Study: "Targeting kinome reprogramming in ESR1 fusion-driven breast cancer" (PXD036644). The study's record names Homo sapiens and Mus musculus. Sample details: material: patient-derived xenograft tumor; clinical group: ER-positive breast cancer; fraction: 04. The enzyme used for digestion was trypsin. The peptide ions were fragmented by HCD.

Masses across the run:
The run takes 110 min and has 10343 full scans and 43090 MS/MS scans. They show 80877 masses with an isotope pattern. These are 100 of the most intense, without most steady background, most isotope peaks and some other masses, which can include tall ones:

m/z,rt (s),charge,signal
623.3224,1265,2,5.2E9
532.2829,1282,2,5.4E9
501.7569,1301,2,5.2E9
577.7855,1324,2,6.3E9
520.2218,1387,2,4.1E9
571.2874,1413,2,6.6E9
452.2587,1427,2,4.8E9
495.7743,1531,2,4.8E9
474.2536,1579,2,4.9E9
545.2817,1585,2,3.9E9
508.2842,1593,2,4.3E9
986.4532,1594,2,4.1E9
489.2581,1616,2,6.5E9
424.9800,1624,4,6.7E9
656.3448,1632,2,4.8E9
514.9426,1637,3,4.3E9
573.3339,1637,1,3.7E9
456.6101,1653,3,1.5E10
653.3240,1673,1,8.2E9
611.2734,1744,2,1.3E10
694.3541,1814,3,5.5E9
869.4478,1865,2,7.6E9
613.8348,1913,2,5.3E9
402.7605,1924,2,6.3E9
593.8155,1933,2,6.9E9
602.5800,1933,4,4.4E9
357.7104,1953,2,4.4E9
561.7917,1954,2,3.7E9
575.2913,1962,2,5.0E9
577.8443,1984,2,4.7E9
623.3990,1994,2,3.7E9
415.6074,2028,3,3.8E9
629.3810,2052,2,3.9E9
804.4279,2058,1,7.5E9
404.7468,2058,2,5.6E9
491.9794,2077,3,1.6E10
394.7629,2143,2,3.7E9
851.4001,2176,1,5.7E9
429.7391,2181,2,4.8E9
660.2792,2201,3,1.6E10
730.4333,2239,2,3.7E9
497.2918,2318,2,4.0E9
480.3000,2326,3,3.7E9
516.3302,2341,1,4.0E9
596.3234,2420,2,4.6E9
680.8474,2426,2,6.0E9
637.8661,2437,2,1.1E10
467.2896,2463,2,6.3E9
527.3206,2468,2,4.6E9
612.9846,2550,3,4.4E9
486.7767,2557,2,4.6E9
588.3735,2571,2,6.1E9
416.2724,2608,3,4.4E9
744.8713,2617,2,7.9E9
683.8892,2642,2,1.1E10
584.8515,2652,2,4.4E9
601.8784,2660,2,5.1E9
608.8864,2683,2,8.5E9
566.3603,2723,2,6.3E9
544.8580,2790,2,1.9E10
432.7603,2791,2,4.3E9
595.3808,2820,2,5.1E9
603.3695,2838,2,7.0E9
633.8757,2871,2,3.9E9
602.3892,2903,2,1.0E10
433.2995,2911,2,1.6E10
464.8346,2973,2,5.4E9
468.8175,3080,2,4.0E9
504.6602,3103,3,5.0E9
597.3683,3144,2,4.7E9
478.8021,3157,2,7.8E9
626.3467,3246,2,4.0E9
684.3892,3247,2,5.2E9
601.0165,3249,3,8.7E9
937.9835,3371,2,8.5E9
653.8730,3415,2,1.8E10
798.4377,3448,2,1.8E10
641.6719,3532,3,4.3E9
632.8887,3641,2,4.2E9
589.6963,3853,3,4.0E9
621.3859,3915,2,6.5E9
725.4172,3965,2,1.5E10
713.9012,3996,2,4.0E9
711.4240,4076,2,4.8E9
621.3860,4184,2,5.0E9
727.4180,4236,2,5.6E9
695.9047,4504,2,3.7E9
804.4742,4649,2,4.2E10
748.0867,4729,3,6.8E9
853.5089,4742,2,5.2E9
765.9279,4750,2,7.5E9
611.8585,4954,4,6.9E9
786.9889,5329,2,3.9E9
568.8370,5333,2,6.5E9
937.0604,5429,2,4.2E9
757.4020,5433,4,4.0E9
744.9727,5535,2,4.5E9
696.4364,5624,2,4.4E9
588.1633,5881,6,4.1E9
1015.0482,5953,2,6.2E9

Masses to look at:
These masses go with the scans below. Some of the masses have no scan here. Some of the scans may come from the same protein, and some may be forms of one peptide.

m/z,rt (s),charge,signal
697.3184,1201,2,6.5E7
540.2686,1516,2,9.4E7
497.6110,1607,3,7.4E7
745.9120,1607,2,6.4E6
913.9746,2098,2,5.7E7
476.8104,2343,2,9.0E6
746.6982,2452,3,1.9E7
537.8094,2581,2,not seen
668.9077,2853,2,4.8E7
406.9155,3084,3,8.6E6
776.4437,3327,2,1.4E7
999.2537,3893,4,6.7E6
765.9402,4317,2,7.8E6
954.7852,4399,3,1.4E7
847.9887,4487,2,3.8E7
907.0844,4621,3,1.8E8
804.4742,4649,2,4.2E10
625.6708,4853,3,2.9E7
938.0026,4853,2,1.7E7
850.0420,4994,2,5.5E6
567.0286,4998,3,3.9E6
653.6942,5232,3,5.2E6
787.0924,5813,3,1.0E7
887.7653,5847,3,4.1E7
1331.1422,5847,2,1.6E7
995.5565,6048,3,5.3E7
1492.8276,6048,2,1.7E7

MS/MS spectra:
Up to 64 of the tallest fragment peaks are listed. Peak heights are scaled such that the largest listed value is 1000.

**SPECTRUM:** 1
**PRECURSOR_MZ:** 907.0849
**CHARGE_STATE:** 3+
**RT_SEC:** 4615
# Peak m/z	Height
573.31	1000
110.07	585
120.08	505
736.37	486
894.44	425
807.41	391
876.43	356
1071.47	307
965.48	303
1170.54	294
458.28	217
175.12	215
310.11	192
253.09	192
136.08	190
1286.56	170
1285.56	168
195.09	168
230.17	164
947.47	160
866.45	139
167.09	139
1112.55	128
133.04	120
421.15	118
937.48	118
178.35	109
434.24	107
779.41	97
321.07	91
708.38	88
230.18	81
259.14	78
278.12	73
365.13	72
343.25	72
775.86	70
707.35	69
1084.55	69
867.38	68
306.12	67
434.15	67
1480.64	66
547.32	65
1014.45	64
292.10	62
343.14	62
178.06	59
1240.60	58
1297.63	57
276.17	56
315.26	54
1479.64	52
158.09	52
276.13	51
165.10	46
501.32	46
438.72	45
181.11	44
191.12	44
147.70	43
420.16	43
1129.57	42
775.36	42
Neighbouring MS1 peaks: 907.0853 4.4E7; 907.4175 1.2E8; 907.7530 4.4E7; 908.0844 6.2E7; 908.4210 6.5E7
Peaks accounted for:
mz,ion
175.12,y1
276.17,y2
434.24,y4
547.32,y5
707.35,y6
867.38,y7
1014.45,y8
1071.47,y9
1170.54,y10
1285.56,y11
1479.64,y13
343.25,b1
458.28,b2
573.31,b3
736.37,b4
807.41,b5
894.44,b6
965.48,b7
1112.55,b8
1240.60,b9
1297.63,b10
775.36,b12^2
158.09,y1-NH3
259.14,y2-NH3
876.43,b6-H2O
947.47,b7-H2O
315.26,a1
708.38,a4
779.41,a5
866.45,a6
937.48,a7
1084.55,a8
167.09,int(GH-CO)
195.09,int(GH)
253.09,int(HD)
276.13,int(FQ)
310.11,int(GHD)
321.07,int(C[Carbamidomethyl]C[Carbamidomethyl])
365.13,int(GFC[Carbamidomethyl])
434.15,int(C[Carbamidomethyl]C[Carbamidomethyl]L)
110.07,Imm-H
120.08,Imm-F
133.04,Imm-C(cam)
136.08,Imm-Y
230.17,tag ion
775.86,b12^2 M+1
1286.56,y11 M+1
1480.64,y13 M+1
Candidates:
  [TMT6plex]-LDDYASAFQGHDVGFC[Carbamidomethyl]C[Carbamidomethyl]LGTTR (99%)

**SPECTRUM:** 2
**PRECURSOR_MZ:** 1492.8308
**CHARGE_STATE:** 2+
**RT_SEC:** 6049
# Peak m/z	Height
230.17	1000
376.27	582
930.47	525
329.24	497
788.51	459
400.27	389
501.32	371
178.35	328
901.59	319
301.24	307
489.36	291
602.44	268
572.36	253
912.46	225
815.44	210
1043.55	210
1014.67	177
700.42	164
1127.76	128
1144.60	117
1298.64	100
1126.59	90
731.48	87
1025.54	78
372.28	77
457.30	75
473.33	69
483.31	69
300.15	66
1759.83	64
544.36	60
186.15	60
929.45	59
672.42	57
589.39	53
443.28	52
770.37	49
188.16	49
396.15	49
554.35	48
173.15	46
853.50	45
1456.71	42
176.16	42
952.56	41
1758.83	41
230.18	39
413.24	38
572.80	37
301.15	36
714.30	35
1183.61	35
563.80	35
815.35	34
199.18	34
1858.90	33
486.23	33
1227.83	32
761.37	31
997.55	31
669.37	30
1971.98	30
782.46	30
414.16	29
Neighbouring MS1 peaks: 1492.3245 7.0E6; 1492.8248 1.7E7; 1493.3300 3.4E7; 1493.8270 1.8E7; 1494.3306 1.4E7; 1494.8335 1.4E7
Peaks accounted for:
mz,ion
376.27,y1
489.36,y2
602.44,y3
731.48,y4
788.51,y5
901.59,y6
1014.67,y7
1127.76,y8
329.24,b1
400.27,b2
501.32,b3
572.36,b4
700.42,b5
815.44,b6
930.47,b7
1043.55,b8
1144.60,b9
1298.64,b11
1456.71,b13
1758.83,b16
483.31,b3-H2O
554.35,b4-H2O
912.46,b7-H2O
1025.54,b8-H2O
1126.59,b9-H2O
1183.61,b10-H2O
301.24,a1
372.28,a2
473.33,a3
544.36,a4
672.42,a5
300.15,int(IGE)
301.15,int(TAQ)
413.24,int(IIGE)
230.17,tag ion
1759.83,b16 M+1
Candidates:
  [TMT6plex]-VATAQDDITGD[Dehydrated]GTTSNVLIIGELLK[TMT6plex] (85%)
  something unlisted (15%)

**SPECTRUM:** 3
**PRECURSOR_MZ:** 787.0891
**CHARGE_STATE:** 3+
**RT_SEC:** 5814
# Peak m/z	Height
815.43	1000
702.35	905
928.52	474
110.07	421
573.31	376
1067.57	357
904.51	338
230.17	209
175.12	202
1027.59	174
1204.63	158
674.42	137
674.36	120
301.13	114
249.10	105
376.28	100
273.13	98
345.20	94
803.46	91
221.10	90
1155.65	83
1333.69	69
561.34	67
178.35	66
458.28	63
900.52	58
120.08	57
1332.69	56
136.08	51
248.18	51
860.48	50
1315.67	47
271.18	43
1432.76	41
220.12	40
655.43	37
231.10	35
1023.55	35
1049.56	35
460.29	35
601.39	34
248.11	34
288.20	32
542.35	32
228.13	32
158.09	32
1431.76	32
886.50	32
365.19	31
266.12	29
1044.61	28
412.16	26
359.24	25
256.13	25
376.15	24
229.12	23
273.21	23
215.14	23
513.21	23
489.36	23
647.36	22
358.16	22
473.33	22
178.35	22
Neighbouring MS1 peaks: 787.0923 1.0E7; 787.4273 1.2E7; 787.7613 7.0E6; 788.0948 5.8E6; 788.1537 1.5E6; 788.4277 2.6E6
Peaks accounted for:
mz,ion
175.12,y1
288.20,y2
359.24,y3
460.29,y4
561.34,y5
674.42,y6
803.46,y7
904.51,y8
1067.57,y9
1204.63,y10
1332.69,y11
1431.76,y12
345.20,b1
458.28,b2
573.31,b3
702.35,b4
815.43,b5
928.52,b6
1027.59,b7
1155.65,b8
158.09,y1-NH3
271.18,y2-NH3
886.50,y8-H2O
1049.56,y9-H2O
1315.67,y11-NH3
674.36,a4
900.52,a6
215.14,int(LT)
228.13,int(VQ)
229.12,int(LD)
231.10,int(TE)
266.12,int(QH)
273.13,int(HY-CO)
301.13,int(HY)
358.16,int(LDE)
365.19,int(VQH)
110.07,Imm-H
136.08,Imm-Y
230.17,tag ion
1333.69,y11 M+1
1432.76,y12 M+1
Candidates:
  [TMT6plex]-DLDELIVQHYTELTTAIR (90%)

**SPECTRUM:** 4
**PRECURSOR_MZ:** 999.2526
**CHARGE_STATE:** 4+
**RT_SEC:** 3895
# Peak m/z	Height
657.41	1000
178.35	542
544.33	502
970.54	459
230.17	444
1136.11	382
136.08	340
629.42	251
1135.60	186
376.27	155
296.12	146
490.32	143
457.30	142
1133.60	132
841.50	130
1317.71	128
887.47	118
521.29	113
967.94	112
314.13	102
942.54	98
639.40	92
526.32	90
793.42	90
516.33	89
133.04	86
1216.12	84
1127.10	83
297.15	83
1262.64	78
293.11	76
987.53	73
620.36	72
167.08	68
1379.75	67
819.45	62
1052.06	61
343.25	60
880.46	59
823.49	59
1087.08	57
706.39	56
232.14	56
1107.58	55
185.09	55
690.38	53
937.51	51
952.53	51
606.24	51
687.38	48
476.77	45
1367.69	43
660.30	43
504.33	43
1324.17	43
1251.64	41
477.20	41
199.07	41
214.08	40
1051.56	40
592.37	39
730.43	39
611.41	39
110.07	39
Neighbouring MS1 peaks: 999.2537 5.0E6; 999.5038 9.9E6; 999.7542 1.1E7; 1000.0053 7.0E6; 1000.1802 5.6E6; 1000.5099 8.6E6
Peaks accounted for:
mz,ion
376.27,y1
490.32,y2
706.39,y4
793.42,y5
880.46,y6
1107.58,y8
1317.71,y10
887.47,y13^2
987.53,y15^2
1051.56,y16^2
1087.08,y17^2
1135.60,y18^2
343.25,b1
457.30,b2
544.33,b3
657.41,b4
841.50,b6
970.54,b7
1133.60,b8
1262.64,b9
1127.10,y18-NH3^2
526.32,b3-H2O
639.40,b4-H2O
823.49,b6-H2O
952.53,b7-H2O
516.33,a3
629.42,a4
942.54,a7
167.08,int(PS-H2O)
185.09,int(PS)
293.11,int(EY)
296.12,int(PSE-H2O)
297.15,int(PAQ)
314.13,int(PSE)
477.20,int(PSEY)
606.24,int(PSEYE)
110.07,Imm-H
133.04,Imm-C(cam)
136.08,Imm-Y
230.17,tag ion
1052.06,y16^2 M+1
1136.11,y18^2 M+1
Candidates:
  [TMT6plex]-LNSLPSEYESGSAC[Carbamidomethyl]PAQTVHYRPINLSSSENK[TMT6plex] (99%)

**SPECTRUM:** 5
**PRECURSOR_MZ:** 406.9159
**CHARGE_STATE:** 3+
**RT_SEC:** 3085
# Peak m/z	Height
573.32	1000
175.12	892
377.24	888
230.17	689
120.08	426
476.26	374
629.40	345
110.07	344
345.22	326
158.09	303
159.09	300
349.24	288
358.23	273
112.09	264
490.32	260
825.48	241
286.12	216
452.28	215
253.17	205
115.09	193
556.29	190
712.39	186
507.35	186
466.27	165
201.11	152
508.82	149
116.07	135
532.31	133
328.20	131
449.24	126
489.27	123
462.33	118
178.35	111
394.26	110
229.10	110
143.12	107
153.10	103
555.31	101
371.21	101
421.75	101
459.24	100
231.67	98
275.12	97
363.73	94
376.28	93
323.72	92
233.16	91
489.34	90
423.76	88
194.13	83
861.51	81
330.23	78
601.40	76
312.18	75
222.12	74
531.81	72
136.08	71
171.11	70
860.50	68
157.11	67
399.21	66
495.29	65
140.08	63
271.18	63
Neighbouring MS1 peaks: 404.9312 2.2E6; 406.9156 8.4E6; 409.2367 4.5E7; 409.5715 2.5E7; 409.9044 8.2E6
Peaks accounted for:
mz,ion
175.12,y1
345.22,y3
476.26,y4
573.32,y5
421.75,y7^2
377.24,b1
490.32,b2
323.72,b3^2
466.27,b6^2
157.11,y1-H2O
158.09,y1-NH3
271.18,y2-NH3
328.20,y3-NH3
459.24,y4-NH3
556.29,y5-NH3
712.39,y6-NH3
825.48,y7-NH3
629.40,b3-NH3
363.73,b4-NH3^2
349.24,a1
462.33,a2
143.12,int(GL-CO)
171.11,int(GL)
201.11,int(PM-CO)
229.10,int(PM)
286.12,int(PMG)
399.21,int(PMGL)
112.09,Imm-R-NH3
120.08,Imm-F
230.17,tag ion
Candidates:
  [TMT6plex]-FIRPMGLR (99%)

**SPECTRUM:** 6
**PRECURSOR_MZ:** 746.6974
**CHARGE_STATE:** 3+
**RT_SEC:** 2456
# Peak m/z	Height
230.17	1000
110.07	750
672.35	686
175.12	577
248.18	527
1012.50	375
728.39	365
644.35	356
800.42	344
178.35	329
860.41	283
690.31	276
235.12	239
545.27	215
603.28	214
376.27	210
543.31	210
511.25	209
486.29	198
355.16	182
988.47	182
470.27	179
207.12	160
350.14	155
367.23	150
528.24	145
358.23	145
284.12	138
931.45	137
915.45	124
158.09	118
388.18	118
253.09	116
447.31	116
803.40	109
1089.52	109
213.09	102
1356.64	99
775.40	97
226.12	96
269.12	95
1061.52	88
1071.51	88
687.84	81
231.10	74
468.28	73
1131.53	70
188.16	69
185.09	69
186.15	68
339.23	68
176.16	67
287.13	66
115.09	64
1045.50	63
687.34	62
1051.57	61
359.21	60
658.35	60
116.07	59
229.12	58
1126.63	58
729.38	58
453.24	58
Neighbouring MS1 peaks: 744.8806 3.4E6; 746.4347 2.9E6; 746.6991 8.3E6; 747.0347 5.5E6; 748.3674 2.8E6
Peaks accounted for:
mz,ion
175.12,y1
545.27,y5
658.35,y6
729.38,y7
800.42,y8
915.45,y9
1012.50,y10
359.21,b1
603.28,b3
690.31,b4
803.40,b5
860.41,b6
931.45,b7
988.47,b8
1089.52,b9
158.09,y1-NH3
287.13,y2-NH3
528.24,y5-NH3
1071.51,b9-H2O
775.40,a5
1061.52,a9
284.12,int(PDA)
350.14,int(HPD)
355.16,int(PDAA)
110.07,Imm-H
230.17,tag ion
Candidates:
  [TMT6plex]-EEDSLGAGTHPDAAIPSGER (99%)

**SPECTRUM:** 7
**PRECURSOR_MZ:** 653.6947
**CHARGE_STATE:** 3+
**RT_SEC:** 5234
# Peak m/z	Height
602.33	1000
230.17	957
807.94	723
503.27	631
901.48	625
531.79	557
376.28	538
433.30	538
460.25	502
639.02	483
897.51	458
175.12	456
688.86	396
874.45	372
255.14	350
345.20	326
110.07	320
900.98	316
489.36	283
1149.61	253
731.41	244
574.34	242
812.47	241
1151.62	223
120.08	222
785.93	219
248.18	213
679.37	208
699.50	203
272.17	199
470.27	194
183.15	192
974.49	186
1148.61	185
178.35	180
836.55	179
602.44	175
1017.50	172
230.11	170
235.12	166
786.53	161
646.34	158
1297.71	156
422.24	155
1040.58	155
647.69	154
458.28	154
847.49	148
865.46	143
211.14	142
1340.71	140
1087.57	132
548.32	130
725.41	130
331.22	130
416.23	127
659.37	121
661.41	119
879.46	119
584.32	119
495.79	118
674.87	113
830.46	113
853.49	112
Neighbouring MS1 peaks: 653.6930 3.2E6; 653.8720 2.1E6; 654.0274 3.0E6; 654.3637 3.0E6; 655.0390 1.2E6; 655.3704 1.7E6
Peaks accounted for:
mz,ion
175.12,y1
272.17,y2
470.27,y4
897.51,y8
679.37,y12^2
807.94,y15^2
345.20,b1
416.23,b2
503.27,b3
602.33,b4
812.47,b6
255.14,y2-NH3
1017.50,y9-NH3
1340.71,y12-NH3
584.32,b4-H2O
574.34,a4
647.69,precursor-H2O^3
230.17,tag ion
Candidates:
  [TMT6plex]-DASVPLIDVTNLPTPR with a sodium ion in place of a proton (+21.982 Da) (unlocalised) (90%)

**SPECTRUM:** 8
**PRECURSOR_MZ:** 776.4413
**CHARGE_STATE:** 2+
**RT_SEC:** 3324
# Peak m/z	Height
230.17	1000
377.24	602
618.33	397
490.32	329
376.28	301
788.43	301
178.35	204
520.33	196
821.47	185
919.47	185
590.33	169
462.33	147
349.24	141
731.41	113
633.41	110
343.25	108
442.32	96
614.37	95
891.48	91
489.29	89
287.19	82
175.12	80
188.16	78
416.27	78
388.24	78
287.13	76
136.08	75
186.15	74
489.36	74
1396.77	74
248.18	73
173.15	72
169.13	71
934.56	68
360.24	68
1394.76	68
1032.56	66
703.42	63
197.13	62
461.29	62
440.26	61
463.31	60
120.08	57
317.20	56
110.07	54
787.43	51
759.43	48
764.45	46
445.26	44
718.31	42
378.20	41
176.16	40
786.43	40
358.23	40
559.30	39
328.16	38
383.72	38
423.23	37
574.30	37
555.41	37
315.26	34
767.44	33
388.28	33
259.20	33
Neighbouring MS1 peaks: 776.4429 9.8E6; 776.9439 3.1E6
Peaks accounted for:
mz,ion
376.28,y1
463.31,y2
520.33,y3
633.41,y4
764.45,y5
821.47,y6
934.56,y7
287.19,b1
388.24,b2
489.29,b3
618.33,b4
731.41,b5
788.43,b6
919.47,b7
1032.56,b8
259.20,a1
360.24,a2
461.29,a3
590.33,a4
703.42,a5
891.48,a7
767.44,precursor-H2O^2
230.17,tag ion
Candidates:
  [TMT6plex]-GTTEIGMIGSK[TMT6plex] (99%)

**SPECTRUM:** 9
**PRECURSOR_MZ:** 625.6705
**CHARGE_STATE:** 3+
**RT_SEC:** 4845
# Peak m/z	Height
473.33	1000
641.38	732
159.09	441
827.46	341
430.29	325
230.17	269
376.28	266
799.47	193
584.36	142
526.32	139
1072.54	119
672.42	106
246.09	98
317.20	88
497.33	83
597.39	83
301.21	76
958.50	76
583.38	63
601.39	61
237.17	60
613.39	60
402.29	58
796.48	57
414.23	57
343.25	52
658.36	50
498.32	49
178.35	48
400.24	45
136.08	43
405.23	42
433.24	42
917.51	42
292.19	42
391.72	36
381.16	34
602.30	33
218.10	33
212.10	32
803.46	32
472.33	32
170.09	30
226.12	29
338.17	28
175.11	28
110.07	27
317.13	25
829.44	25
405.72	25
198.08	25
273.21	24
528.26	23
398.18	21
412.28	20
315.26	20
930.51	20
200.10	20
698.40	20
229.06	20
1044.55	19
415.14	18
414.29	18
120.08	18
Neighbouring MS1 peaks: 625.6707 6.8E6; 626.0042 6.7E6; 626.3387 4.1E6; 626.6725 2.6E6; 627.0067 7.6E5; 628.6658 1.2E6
Peaks accounted for:
mz,ion
376.28,y1
473.33,y2
237.17,y2^2
601.39,y3
672.42,y4
803.46,y5
917.51,y6
317.20,b1
430.29,b2
641.38,b4
827.46,b5
958.50,b6
1072.54,b7
583.38,y3-H2O
584.36,y3-NH3
412.28,b2-H2O
402.29,a2
613.39,a4
799.47,a5
930.51,a6
1044.55,a7
200.10,int(AQ)
212.10,int(PN)
218.10,int(MN-CO)
226.12,int(QP)
246.09,int(MN)
317.13,int(NMA)
398.18,int(PNW)
159.09,Imm-W
230.17,tag ion
Candidates:
  [TMT6plex]-SLPNWMNMAQPK[TMT6plex] (99%)

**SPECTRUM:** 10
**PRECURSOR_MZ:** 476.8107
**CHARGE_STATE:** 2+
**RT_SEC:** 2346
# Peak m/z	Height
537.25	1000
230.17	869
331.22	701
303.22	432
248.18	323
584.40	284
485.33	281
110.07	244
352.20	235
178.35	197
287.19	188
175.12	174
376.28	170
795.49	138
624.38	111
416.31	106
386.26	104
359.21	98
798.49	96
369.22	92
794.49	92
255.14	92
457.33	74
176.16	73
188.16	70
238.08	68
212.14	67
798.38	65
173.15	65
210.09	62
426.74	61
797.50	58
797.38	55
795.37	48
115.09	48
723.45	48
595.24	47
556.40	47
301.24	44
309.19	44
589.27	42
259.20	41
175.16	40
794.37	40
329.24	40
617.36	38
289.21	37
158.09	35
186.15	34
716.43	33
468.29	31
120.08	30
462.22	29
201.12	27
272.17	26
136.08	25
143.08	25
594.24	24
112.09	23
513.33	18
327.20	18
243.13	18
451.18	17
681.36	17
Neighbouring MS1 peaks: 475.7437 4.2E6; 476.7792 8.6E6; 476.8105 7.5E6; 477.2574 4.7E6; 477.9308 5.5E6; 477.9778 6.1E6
Peaks accounted for:
mz,ion
175.12,y1
272.17,y2
369.22,y3
468.29,y4
624.38,y6
329.24,b1
386.26,b2
485.33,b3
584.40,b4
158.09,y1-NH3
255.14,y2-NH3
352.20,y3-NH3
301.24,a1
457.33,a3
556.40,a4
112.09,Imm-R-NH3
230.17,tag ion
Candidates:
  [TMT6plex]-VGVVPPR (99%)

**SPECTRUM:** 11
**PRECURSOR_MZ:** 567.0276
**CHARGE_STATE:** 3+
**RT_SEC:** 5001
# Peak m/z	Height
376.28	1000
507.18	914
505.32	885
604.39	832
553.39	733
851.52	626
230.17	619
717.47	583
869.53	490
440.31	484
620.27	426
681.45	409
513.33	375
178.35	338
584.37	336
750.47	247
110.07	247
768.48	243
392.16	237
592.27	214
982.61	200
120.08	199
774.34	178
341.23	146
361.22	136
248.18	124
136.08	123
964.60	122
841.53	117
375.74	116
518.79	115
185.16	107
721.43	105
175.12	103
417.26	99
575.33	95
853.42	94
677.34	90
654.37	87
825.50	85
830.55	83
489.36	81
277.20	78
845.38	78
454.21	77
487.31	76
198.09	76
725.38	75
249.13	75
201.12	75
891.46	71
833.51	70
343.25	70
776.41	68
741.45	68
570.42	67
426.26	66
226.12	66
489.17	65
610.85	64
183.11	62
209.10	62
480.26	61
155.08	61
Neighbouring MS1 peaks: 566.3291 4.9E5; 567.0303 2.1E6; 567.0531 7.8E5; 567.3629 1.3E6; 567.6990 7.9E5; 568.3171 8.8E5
Peaks accounted for:
mz,ion
376.28,y1
505.32,y2
604.39,y3
717.47,y4
830.55,y5
440.31,b2
553.39,b3
681.45,b4
768.48,b5
869.53,b6
982.61,b7
487.31,y2-H2O
750.47,b5-H2O
851.52,b6-H2O
964.60,b7-H2O
841.53,a6
230.17,tag ion
Candidates:
  [TMT6plex]-PLLQSTIIVEK[TMT6plex] (99%)

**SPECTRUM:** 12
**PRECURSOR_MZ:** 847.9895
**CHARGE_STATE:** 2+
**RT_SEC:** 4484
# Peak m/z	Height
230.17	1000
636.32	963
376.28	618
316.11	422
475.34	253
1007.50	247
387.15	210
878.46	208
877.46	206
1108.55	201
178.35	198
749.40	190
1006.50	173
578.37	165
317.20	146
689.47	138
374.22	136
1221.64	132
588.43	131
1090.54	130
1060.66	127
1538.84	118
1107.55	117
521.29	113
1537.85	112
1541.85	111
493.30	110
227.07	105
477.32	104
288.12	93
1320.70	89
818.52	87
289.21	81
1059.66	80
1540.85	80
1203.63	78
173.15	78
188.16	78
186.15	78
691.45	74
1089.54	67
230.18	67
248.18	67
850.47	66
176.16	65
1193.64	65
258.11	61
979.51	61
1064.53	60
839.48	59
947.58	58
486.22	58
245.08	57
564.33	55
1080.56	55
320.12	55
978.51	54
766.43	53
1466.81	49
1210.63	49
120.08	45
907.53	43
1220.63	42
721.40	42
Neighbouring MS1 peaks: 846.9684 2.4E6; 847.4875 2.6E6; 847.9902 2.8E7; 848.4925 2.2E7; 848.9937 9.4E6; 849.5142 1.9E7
Peaks accounted for:
mz,ion
376.28,y1
475.34,y2
588.43,y3
689.47,y4
818.52,y5
1059.66,y7
317.20,b1
374.22,b2
521.29,b3
636.32,b4
749.40,b5
877.46,b6
1006.50,b7
1107.55,b8
1220.63,b9
1089.54,b8-H2O
289.21,a1
493.30,a3
721.40,a5
978.51,a7
839.48,precursor-NH3^2
258.11,int(QE)
320.12,int(GFD)
486.22,int(DLQE)
120.08,Imm-F
230.17,tag ion
878.46,b6 M+1
979.51,a7 M+1
Candidates:
  [TMT6plex]-SGFDLQETLVK[TMT6plex] (99%)

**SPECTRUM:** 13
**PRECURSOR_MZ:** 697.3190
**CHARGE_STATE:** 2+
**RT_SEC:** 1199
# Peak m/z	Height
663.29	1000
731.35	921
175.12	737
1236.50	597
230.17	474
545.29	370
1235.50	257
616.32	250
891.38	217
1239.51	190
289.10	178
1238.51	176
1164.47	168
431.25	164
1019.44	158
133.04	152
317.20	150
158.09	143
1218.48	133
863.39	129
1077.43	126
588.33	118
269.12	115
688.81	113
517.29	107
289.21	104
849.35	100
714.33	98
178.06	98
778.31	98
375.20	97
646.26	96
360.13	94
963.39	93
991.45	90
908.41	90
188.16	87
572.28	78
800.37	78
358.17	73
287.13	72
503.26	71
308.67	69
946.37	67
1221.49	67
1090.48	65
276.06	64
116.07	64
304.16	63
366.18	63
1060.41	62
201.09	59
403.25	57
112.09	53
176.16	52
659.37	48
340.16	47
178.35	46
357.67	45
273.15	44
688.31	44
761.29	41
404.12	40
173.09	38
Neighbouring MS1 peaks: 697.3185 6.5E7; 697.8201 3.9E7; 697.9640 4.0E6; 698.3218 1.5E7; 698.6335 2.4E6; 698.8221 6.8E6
Peaks accounted for:
mz,ion
175.12,y1
304.16,y2
375.20,y3
503.26,y4
663.29,y5
778.31,y6
849.35,y7
963.39,y8
1077.43,y9
317.20,b1
431.25,b2
545.29,b3
616.32,b4
731.35,b5
891.38,b6
1019.44,b7
1090.48,b8
158.09,y1-NH3
287.13,y2-NH3
358.17,y3-NH3
646.26,y5-NH3
761.29,y6-NH3
946.37,y8-NH3
1060.41,y9-NH3
714.33,b5-NH3
289.21,a1
403.25,a2
517.29,a3
588.33,a4
863.39,a6
991.45,a7
688.31,precursor-H2O^2
688.81,precursor-NH3^2
173.09,int(AE-CO)
201.09,int(AE)
276.06,int(DC[Carbamidomethyl])
289.10,int(C[Carbamidomethyl]Q)
360.13,int(C[Carbamidomethyl]QA)
404.12,int(DC[Carbamidomethyl]Q)
112.09,Imm-R-NH3
133.04,Imm-C(cam)
230.17,tag ion
Candidates:
  [TMT6plex]-SNNADC[Carbamidomethyl]QAER (99%)

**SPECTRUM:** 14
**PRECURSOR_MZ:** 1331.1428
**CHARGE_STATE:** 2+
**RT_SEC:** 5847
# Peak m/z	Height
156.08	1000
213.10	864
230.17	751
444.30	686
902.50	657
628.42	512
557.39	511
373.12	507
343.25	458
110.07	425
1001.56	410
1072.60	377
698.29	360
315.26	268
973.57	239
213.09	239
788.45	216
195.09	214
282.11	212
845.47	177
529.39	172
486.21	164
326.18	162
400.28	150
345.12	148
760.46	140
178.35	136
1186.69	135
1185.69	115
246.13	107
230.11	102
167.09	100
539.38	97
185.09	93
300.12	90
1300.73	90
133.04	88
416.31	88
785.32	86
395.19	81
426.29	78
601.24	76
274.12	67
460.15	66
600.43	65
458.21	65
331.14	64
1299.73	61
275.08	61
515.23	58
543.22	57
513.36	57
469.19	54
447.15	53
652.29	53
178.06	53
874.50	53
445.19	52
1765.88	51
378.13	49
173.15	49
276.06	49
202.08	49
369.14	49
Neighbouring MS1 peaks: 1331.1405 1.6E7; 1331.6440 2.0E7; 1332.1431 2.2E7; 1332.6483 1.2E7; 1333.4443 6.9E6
Peaks accounted for:
mz,ion
156.08,y1
213.10,y2
326.18,y3
486.21,y4
601.24,y5
698.29,y6
785.32,y7
343.25,b1
444.30,b2
557.39,b3
628.42,b4
788.45,b5
845.47,b6
902.50,b7
1001.56,b8
1072.60,b9
1185.69,b10
1299.73,b11
195.09,y2-H2O
426.29,b2-H2O
539.38,b3-H2O
315.26,a1
416.31,a2
529.39,a3
600.43,a4
760.46,a5
874.50,a7
973.57,a8
185.09,int(SP)
202.08,int(NS)
213.09,int(PD)
246.13,int(C[Carbamidomethyl]L-CO)
274.12,int(C[Carbamidomethyl]L)
275.08,int(C[Carbamidomethyl]GG)
276.06,int(DC[Carbamidomethyl])
282.11,int(SPD-H2O)
300.12,int(SPD)
331.14,int(C[Carbamidomethyl]LG)
373.12,int(PDC[Carbamidomethyl])
378.13,int(FDD)
460.15,int(SPDC[Carbamidomethyl])
543.22,int(PDC[Carbamidomethyl]LG)
110.07,Imm-H
133.04,Imm-C(cam)
230.17,tag ion
1186.69,b10 M+1
1300.73,b11 M+1
Candidates:
  [TMT6plex]-LTLAC[Carbamidomethyl]GGVALNSFDDLSPDC[Carbamidomethyl]LGH (99%)

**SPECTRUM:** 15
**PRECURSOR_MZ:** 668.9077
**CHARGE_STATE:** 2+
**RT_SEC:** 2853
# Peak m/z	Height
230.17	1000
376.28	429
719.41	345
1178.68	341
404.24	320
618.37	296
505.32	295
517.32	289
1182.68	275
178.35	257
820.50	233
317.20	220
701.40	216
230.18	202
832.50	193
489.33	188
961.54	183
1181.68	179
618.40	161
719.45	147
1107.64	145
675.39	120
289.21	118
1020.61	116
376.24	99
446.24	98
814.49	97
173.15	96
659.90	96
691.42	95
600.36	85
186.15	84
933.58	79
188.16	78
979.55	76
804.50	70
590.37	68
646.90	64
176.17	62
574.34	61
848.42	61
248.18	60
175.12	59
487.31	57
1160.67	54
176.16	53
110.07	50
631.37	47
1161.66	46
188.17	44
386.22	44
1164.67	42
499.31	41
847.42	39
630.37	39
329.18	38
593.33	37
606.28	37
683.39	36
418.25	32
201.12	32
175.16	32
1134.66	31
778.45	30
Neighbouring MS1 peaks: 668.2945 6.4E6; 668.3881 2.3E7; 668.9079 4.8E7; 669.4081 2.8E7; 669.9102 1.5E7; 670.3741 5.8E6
Peaks accounted for:
mz,ion
376.28,y1
505.32,y2
618.40,y3
719.45,y4
820.50,y5
933.58,y6
1020.61,y7
317.20,b1
404.24,b2
517.32,b3
618.37,b4
719.41,b5
832.50,b6
961.54,b7
487.31,y2-H2O
386.22,b2-H2O
499.31,b3-H2O
600.36,b4-H2O
701.40,b5-H2O
814.49,b6-H2O
289.21,a1
376.24,a2
489.33,a3
590.37,a4
691.42,a5
804.50,a6
659.90,precursor-H2O^2
201.12,int(SL)
230.17,tag ion
Candidates:
  [TMT6plex]-SSLTTIEK[TMT6plex] (99%)

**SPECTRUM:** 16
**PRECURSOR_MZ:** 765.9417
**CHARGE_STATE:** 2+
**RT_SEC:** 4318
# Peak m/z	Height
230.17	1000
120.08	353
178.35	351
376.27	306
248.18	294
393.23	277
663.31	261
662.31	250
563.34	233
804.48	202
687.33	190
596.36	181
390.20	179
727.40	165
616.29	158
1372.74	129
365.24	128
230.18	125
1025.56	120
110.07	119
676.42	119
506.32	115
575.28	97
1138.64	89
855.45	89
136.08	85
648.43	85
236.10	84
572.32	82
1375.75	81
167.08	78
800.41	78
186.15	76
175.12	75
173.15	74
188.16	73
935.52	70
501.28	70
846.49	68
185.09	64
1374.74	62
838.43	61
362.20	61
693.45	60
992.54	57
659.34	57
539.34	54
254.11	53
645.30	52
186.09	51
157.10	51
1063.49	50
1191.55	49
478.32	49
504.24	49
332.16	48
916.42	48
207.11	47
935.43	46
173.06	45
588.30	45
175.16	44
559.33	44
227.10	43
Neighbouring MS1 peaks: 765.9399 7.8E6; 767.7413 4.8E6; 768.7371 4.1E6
Peaks accounted for:
mz,ion
376.27,y1
539.34,y2
596.36,y3
727.40,y4
855.45,y5
1025.56,y7
1138.64,y8
393.23,b1
506.32,b2
563.34,b3
676.42,b4
804.48,b5
935.52,b6
992.54,b7
838.43,y5-NH3
365.24,a1
478.32,a2
648.43,a4
136.08,Imm-Y
230.17,tag ion
Candidates:
  [TMT6plex]-YLGLQMGYK[TMT6plex] (99%)

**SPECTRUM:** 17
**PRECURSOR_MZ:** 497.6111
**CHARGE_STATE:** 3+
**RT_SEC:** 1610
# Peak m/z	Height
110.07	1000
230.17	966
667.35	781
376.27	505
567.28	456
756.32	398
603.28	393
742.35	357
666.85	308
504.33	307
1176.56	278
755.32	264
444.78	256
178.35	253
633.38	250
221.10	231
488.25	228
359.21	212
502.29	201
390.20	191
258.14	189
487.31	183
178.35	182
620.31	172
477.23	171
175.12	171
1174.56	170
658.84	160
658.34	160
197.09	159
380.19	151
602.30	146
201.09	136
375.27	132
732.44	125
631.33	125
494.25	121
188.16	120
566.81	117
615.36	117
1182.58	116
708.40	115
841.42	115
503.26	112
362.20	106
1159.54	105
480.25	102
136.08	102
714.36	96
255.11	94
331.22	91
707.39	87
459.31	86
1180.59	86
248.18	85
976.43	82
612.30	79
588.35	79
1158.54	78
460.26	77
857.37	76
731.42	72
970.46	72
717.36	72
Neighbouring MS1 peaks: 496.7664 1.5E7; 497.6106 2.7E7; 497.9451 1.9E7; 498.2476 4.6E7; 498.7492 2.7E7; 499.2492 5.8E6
Peaks accounted for:
mz,ion
376.27,y1
504.33,y2
633.38,y3
732.44,y4
444.78,y5^2
502.29,y6^2
566.81,y7^2
359.21,b1
488.25,b2
603.28,b3
380.19,b4^2
494.25,b6^2
487.31,y2-NH3
615.36,y3-H2O
742.35,b4-NH3
841.42,b5-NH3
970.46,b6-NH3
331.22,a1
460.26,a2
230.17,tag ion
Candidates:
  [TMT6plex]-EEDRVEQK[TMT6plex] (99%)

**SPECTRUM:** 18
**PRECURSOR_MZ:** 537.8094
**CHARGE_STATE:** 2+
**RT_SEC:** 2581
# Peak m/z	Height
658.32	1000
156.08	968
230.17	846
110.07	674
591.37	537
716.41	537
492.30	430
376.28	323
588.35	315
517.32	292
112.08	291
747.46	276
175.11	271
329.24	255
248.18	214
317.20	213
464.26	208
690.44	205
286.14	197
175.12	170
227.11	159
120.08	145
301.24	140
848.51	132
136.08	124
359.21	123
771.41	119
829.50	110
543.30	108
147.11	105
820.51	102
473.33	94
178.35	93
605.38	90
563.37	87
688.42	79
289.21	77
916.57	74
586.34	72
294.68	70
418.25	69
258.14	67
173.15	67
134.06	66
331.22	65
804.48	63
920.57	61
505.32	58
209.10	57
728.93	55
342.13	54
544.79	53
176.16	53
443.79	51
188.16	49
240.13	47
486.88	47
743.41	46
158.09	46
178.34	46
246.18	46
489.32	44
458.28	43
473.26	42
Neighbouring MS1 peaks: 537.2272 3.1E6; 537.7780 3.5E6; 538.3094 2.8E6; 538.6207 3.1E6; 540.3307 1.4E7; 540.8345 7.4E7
Peaks accounted for:
mz,ion
156.08,y1
227.11,y2
329.24,b1
492.30,b2
591.37,b3
690.44,b4
747.46,b5
848.51,b6
209.10,y2-H2O
301.24,a1
563.37,a3
820.51,a6
240.13,int(VGT-H2O)
258.14,int(VGT)
110.07,Imm-H
136.08,Imm-Y
230.17,tag ion
Candidates:
  [TMT6plex]-VYVVGTAH (99%)

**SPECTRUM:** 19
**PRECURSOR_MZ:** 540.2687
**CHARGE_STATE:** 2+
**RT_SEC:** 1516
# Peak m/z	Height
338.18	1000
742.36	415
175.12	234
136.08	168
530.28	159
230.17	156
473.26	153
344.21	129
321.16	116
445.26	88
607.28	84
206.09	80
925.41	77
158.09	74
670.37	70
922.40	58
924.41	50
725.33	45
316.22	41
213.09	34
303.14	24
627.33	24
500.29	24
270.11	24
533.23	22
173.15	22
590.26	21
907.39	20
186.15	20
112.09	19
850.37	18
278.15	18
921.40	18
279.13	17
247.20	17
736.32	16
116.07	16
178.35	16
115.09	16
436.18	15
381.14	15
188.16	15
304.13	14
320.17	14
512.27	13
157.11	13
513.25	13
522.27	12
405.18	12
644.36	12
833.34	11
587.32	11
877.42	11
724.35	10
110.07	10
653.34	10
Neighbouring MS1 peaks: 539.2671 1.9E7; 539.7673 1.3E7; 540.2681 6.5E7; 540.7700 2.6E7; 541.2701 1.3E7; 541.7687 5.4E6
Peaks accounted for:
mz,ion
175.12,y1
338.18,y2
607.28,y5
736.32,y6
344.21,b1
473.26,b2
530.28,b3
627.33,b4
742.36,b5
157.11,y1-H2O
158.09,y1-NH3
320.17,y2-H2O
321.16,y2-NH3
436.18,y3-NH3
533.23,y4-NH3
590.26,y5-NH3
512.27,b3-H2O
513.25,b3-NH3
724.35,b5-H2O
725.33,b5-NH3
316.22,a1
445.26,a2
213.09,int(PD)
270.11,int(GPD)
112.09,Imm-R-NH3
136.08,Imm-Y
230.17,tag ion
Candidates:
  [TMT6plex]-NEGPDYR (99%)

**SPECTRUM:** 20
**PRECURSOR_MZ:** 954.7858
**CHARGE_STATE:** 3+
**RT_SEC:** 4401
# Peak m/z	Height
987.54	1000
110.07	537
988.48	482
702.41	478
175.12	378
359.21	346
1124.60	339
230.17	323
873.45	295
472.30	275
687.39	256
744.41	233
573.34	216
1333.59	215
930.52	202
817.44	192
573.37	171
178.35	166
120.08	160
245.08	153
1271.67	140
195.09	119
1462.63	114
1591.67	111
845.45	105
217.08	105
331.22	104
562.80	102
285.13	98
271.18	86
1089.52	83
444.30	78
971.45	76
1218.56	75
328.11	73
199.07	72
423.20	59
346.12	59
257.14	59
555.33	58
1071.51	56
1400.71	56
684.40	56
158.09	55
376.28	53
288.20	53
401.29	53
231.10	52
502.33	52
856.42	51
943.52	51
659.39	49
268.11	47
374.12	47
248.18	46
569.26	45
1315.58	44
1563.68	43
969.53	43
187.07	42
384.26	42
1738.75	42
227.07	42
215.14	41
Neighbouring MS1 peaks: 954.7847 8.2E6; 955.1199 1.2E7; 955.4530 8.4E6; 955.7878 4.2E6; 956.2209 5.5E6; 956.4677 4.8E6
Peaks accounted for: no assignments
Candidates: no confident match

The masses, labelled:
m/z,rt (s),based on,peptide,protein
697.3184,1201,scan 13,[TMT6plex]-SNNADC[Carbamidomethyl]QAER,TUFT1
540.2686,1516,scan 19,[TMT6plex]-NEGPDYR,PLEKHA5
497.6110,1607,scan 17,[TMT6plex]-EEDRVEQK[TMT6plex],TUFT1
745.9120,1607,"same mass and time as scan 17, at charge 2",[TMT6plex]-EEDRVEQK[TMT6plex],TUFT1
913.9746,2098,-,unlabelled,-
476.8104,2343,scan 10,[TMT6plex]-VGVVPPR,PLEKHA5 (or a close relative)
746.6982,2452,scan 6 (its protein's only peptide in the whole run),[TMT6plex]-EEDSLGAGTHPDAAIPSGER,USP35 (rests on one peptide)
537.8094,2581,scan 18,[TMT6plex]-VYVVGTAH,TRABD
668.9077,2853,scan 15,[TMT6plex]-SSLTTIEK[TMT6plex],SLCO2A1
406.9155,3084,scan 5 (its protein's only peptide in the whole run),[TMT6plex]-FIRPMGLR,NSA2 (rests on one peptide)
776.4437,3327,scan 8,[TMT6plex]-GTTEIGMIGSK[TMT6plex],PLEKHA5
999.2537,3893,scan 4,[TMT6plex]-LNSLPSEYESGSAC[Carbamidomethyl]PAQTVHYRPINLSSSENK[TMT6plex],PLEKHA5
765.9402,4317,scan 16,[TMT6plex]-YLGLQMGYK[TMT6plex],SLCO2A1
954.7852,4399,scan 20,unlabelled,-
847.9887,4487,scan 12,[TMT6plex]-SGFDLQETLVK[TMT6plex],CCT6A
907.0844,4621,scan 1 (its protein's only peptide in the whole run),[TMT6plex]-LDDYASAFQGHDVGFC[Carbamidomethyl]C[Carbamidomethyl]LGTTR,HTATIP2 (rests on one peptide)
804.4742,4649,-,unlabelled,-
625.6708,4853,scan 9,[TMT6plex]-SLPNWMNMAQPK[TMT6plex],EXOC4
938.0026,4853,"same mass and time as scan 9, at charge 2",[TMT6plex]-SLPNWMNMAQPK[TMT6plex],EXOC4
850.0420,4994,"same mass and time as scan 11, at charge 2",[TMT6plex]-PLLQSTIIVEK[TMT6plex],EXOC4
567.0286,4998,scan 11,[TMT6plex]-PLLQSTIIVEK[TMT6plex],EXOC4
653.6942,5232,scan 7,[TMT6plex]-DASVPLIDVTNLPTPR with a sodium ion in place of a proton (+21.982 Da); the site is not settled,EXOC4
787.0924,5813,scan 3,[TMT6plex]-DLDELIVQHYTELTTAIR,EXOC4
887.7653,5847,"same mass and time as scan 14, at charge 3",[TMT6plex]-LTLAC[Carbamidomethyl]GGVALNSFDDLSPDC[Carbamidomethyl]LGH,CCT6A
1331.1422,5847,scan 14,[TMT6plex]-LTLAC[Carbamidomethyl]GGVALNSFDDLSPDC[Carbamidomethyl]LGH,CCT6A
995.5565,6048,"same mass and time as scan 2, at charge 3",[TMT6plex]-VATAQDDITGD[Dehydrated]GTTSNVLIIGELLK[TMT6plex],CCT6A
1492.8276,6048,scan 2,[TMT6plex]-VATAQDDITGD[Dehydrated]GTTSNVLIIGELLK[TMT6plex],CCT6A

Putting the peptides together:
- Scans 2, 12 and 14: 3 peptides of T-complex protein 1 subunit zeta (CCT6A, P40227, Homo sapiens). These scans cover residues 80-104, 324-346 and 455-465 of its 531 residues.
- Scans 3, 7, 9 and 11: 4 peptides of Exocyst complex component 4 (EXOC4, Q96A65, Homo sapiens). These scans cover residues 57-74, 224-239, 575-585 and 651-662 of its 974 residues.
- Scans 4, 8, 10 and 19: 4 peptides of Pleckstrin homology domain-containing family A member 5 (PLEKHA5, Q9HAU0, Homo sapiens). These scans cover residues 346-377, 780-790, 799-805 and 846-852 of its 1116 residues. 1 of the peptides could also come from a close relative.
- Scans 13 and 17: 2 peptides of Tuftelin (TUFT1, Q9NNX1, Homo sapiens). These scans cover residues 218-225 and 262-271 of its 390 residues.
- Scans 15 and 16: 2 peptides of Solute carrier organic anion transporter family member 2A1 (SLCO2A1, Q92959, Homo sapiens). These scans cover residues 54-61 and 606-614 of its 643 residues.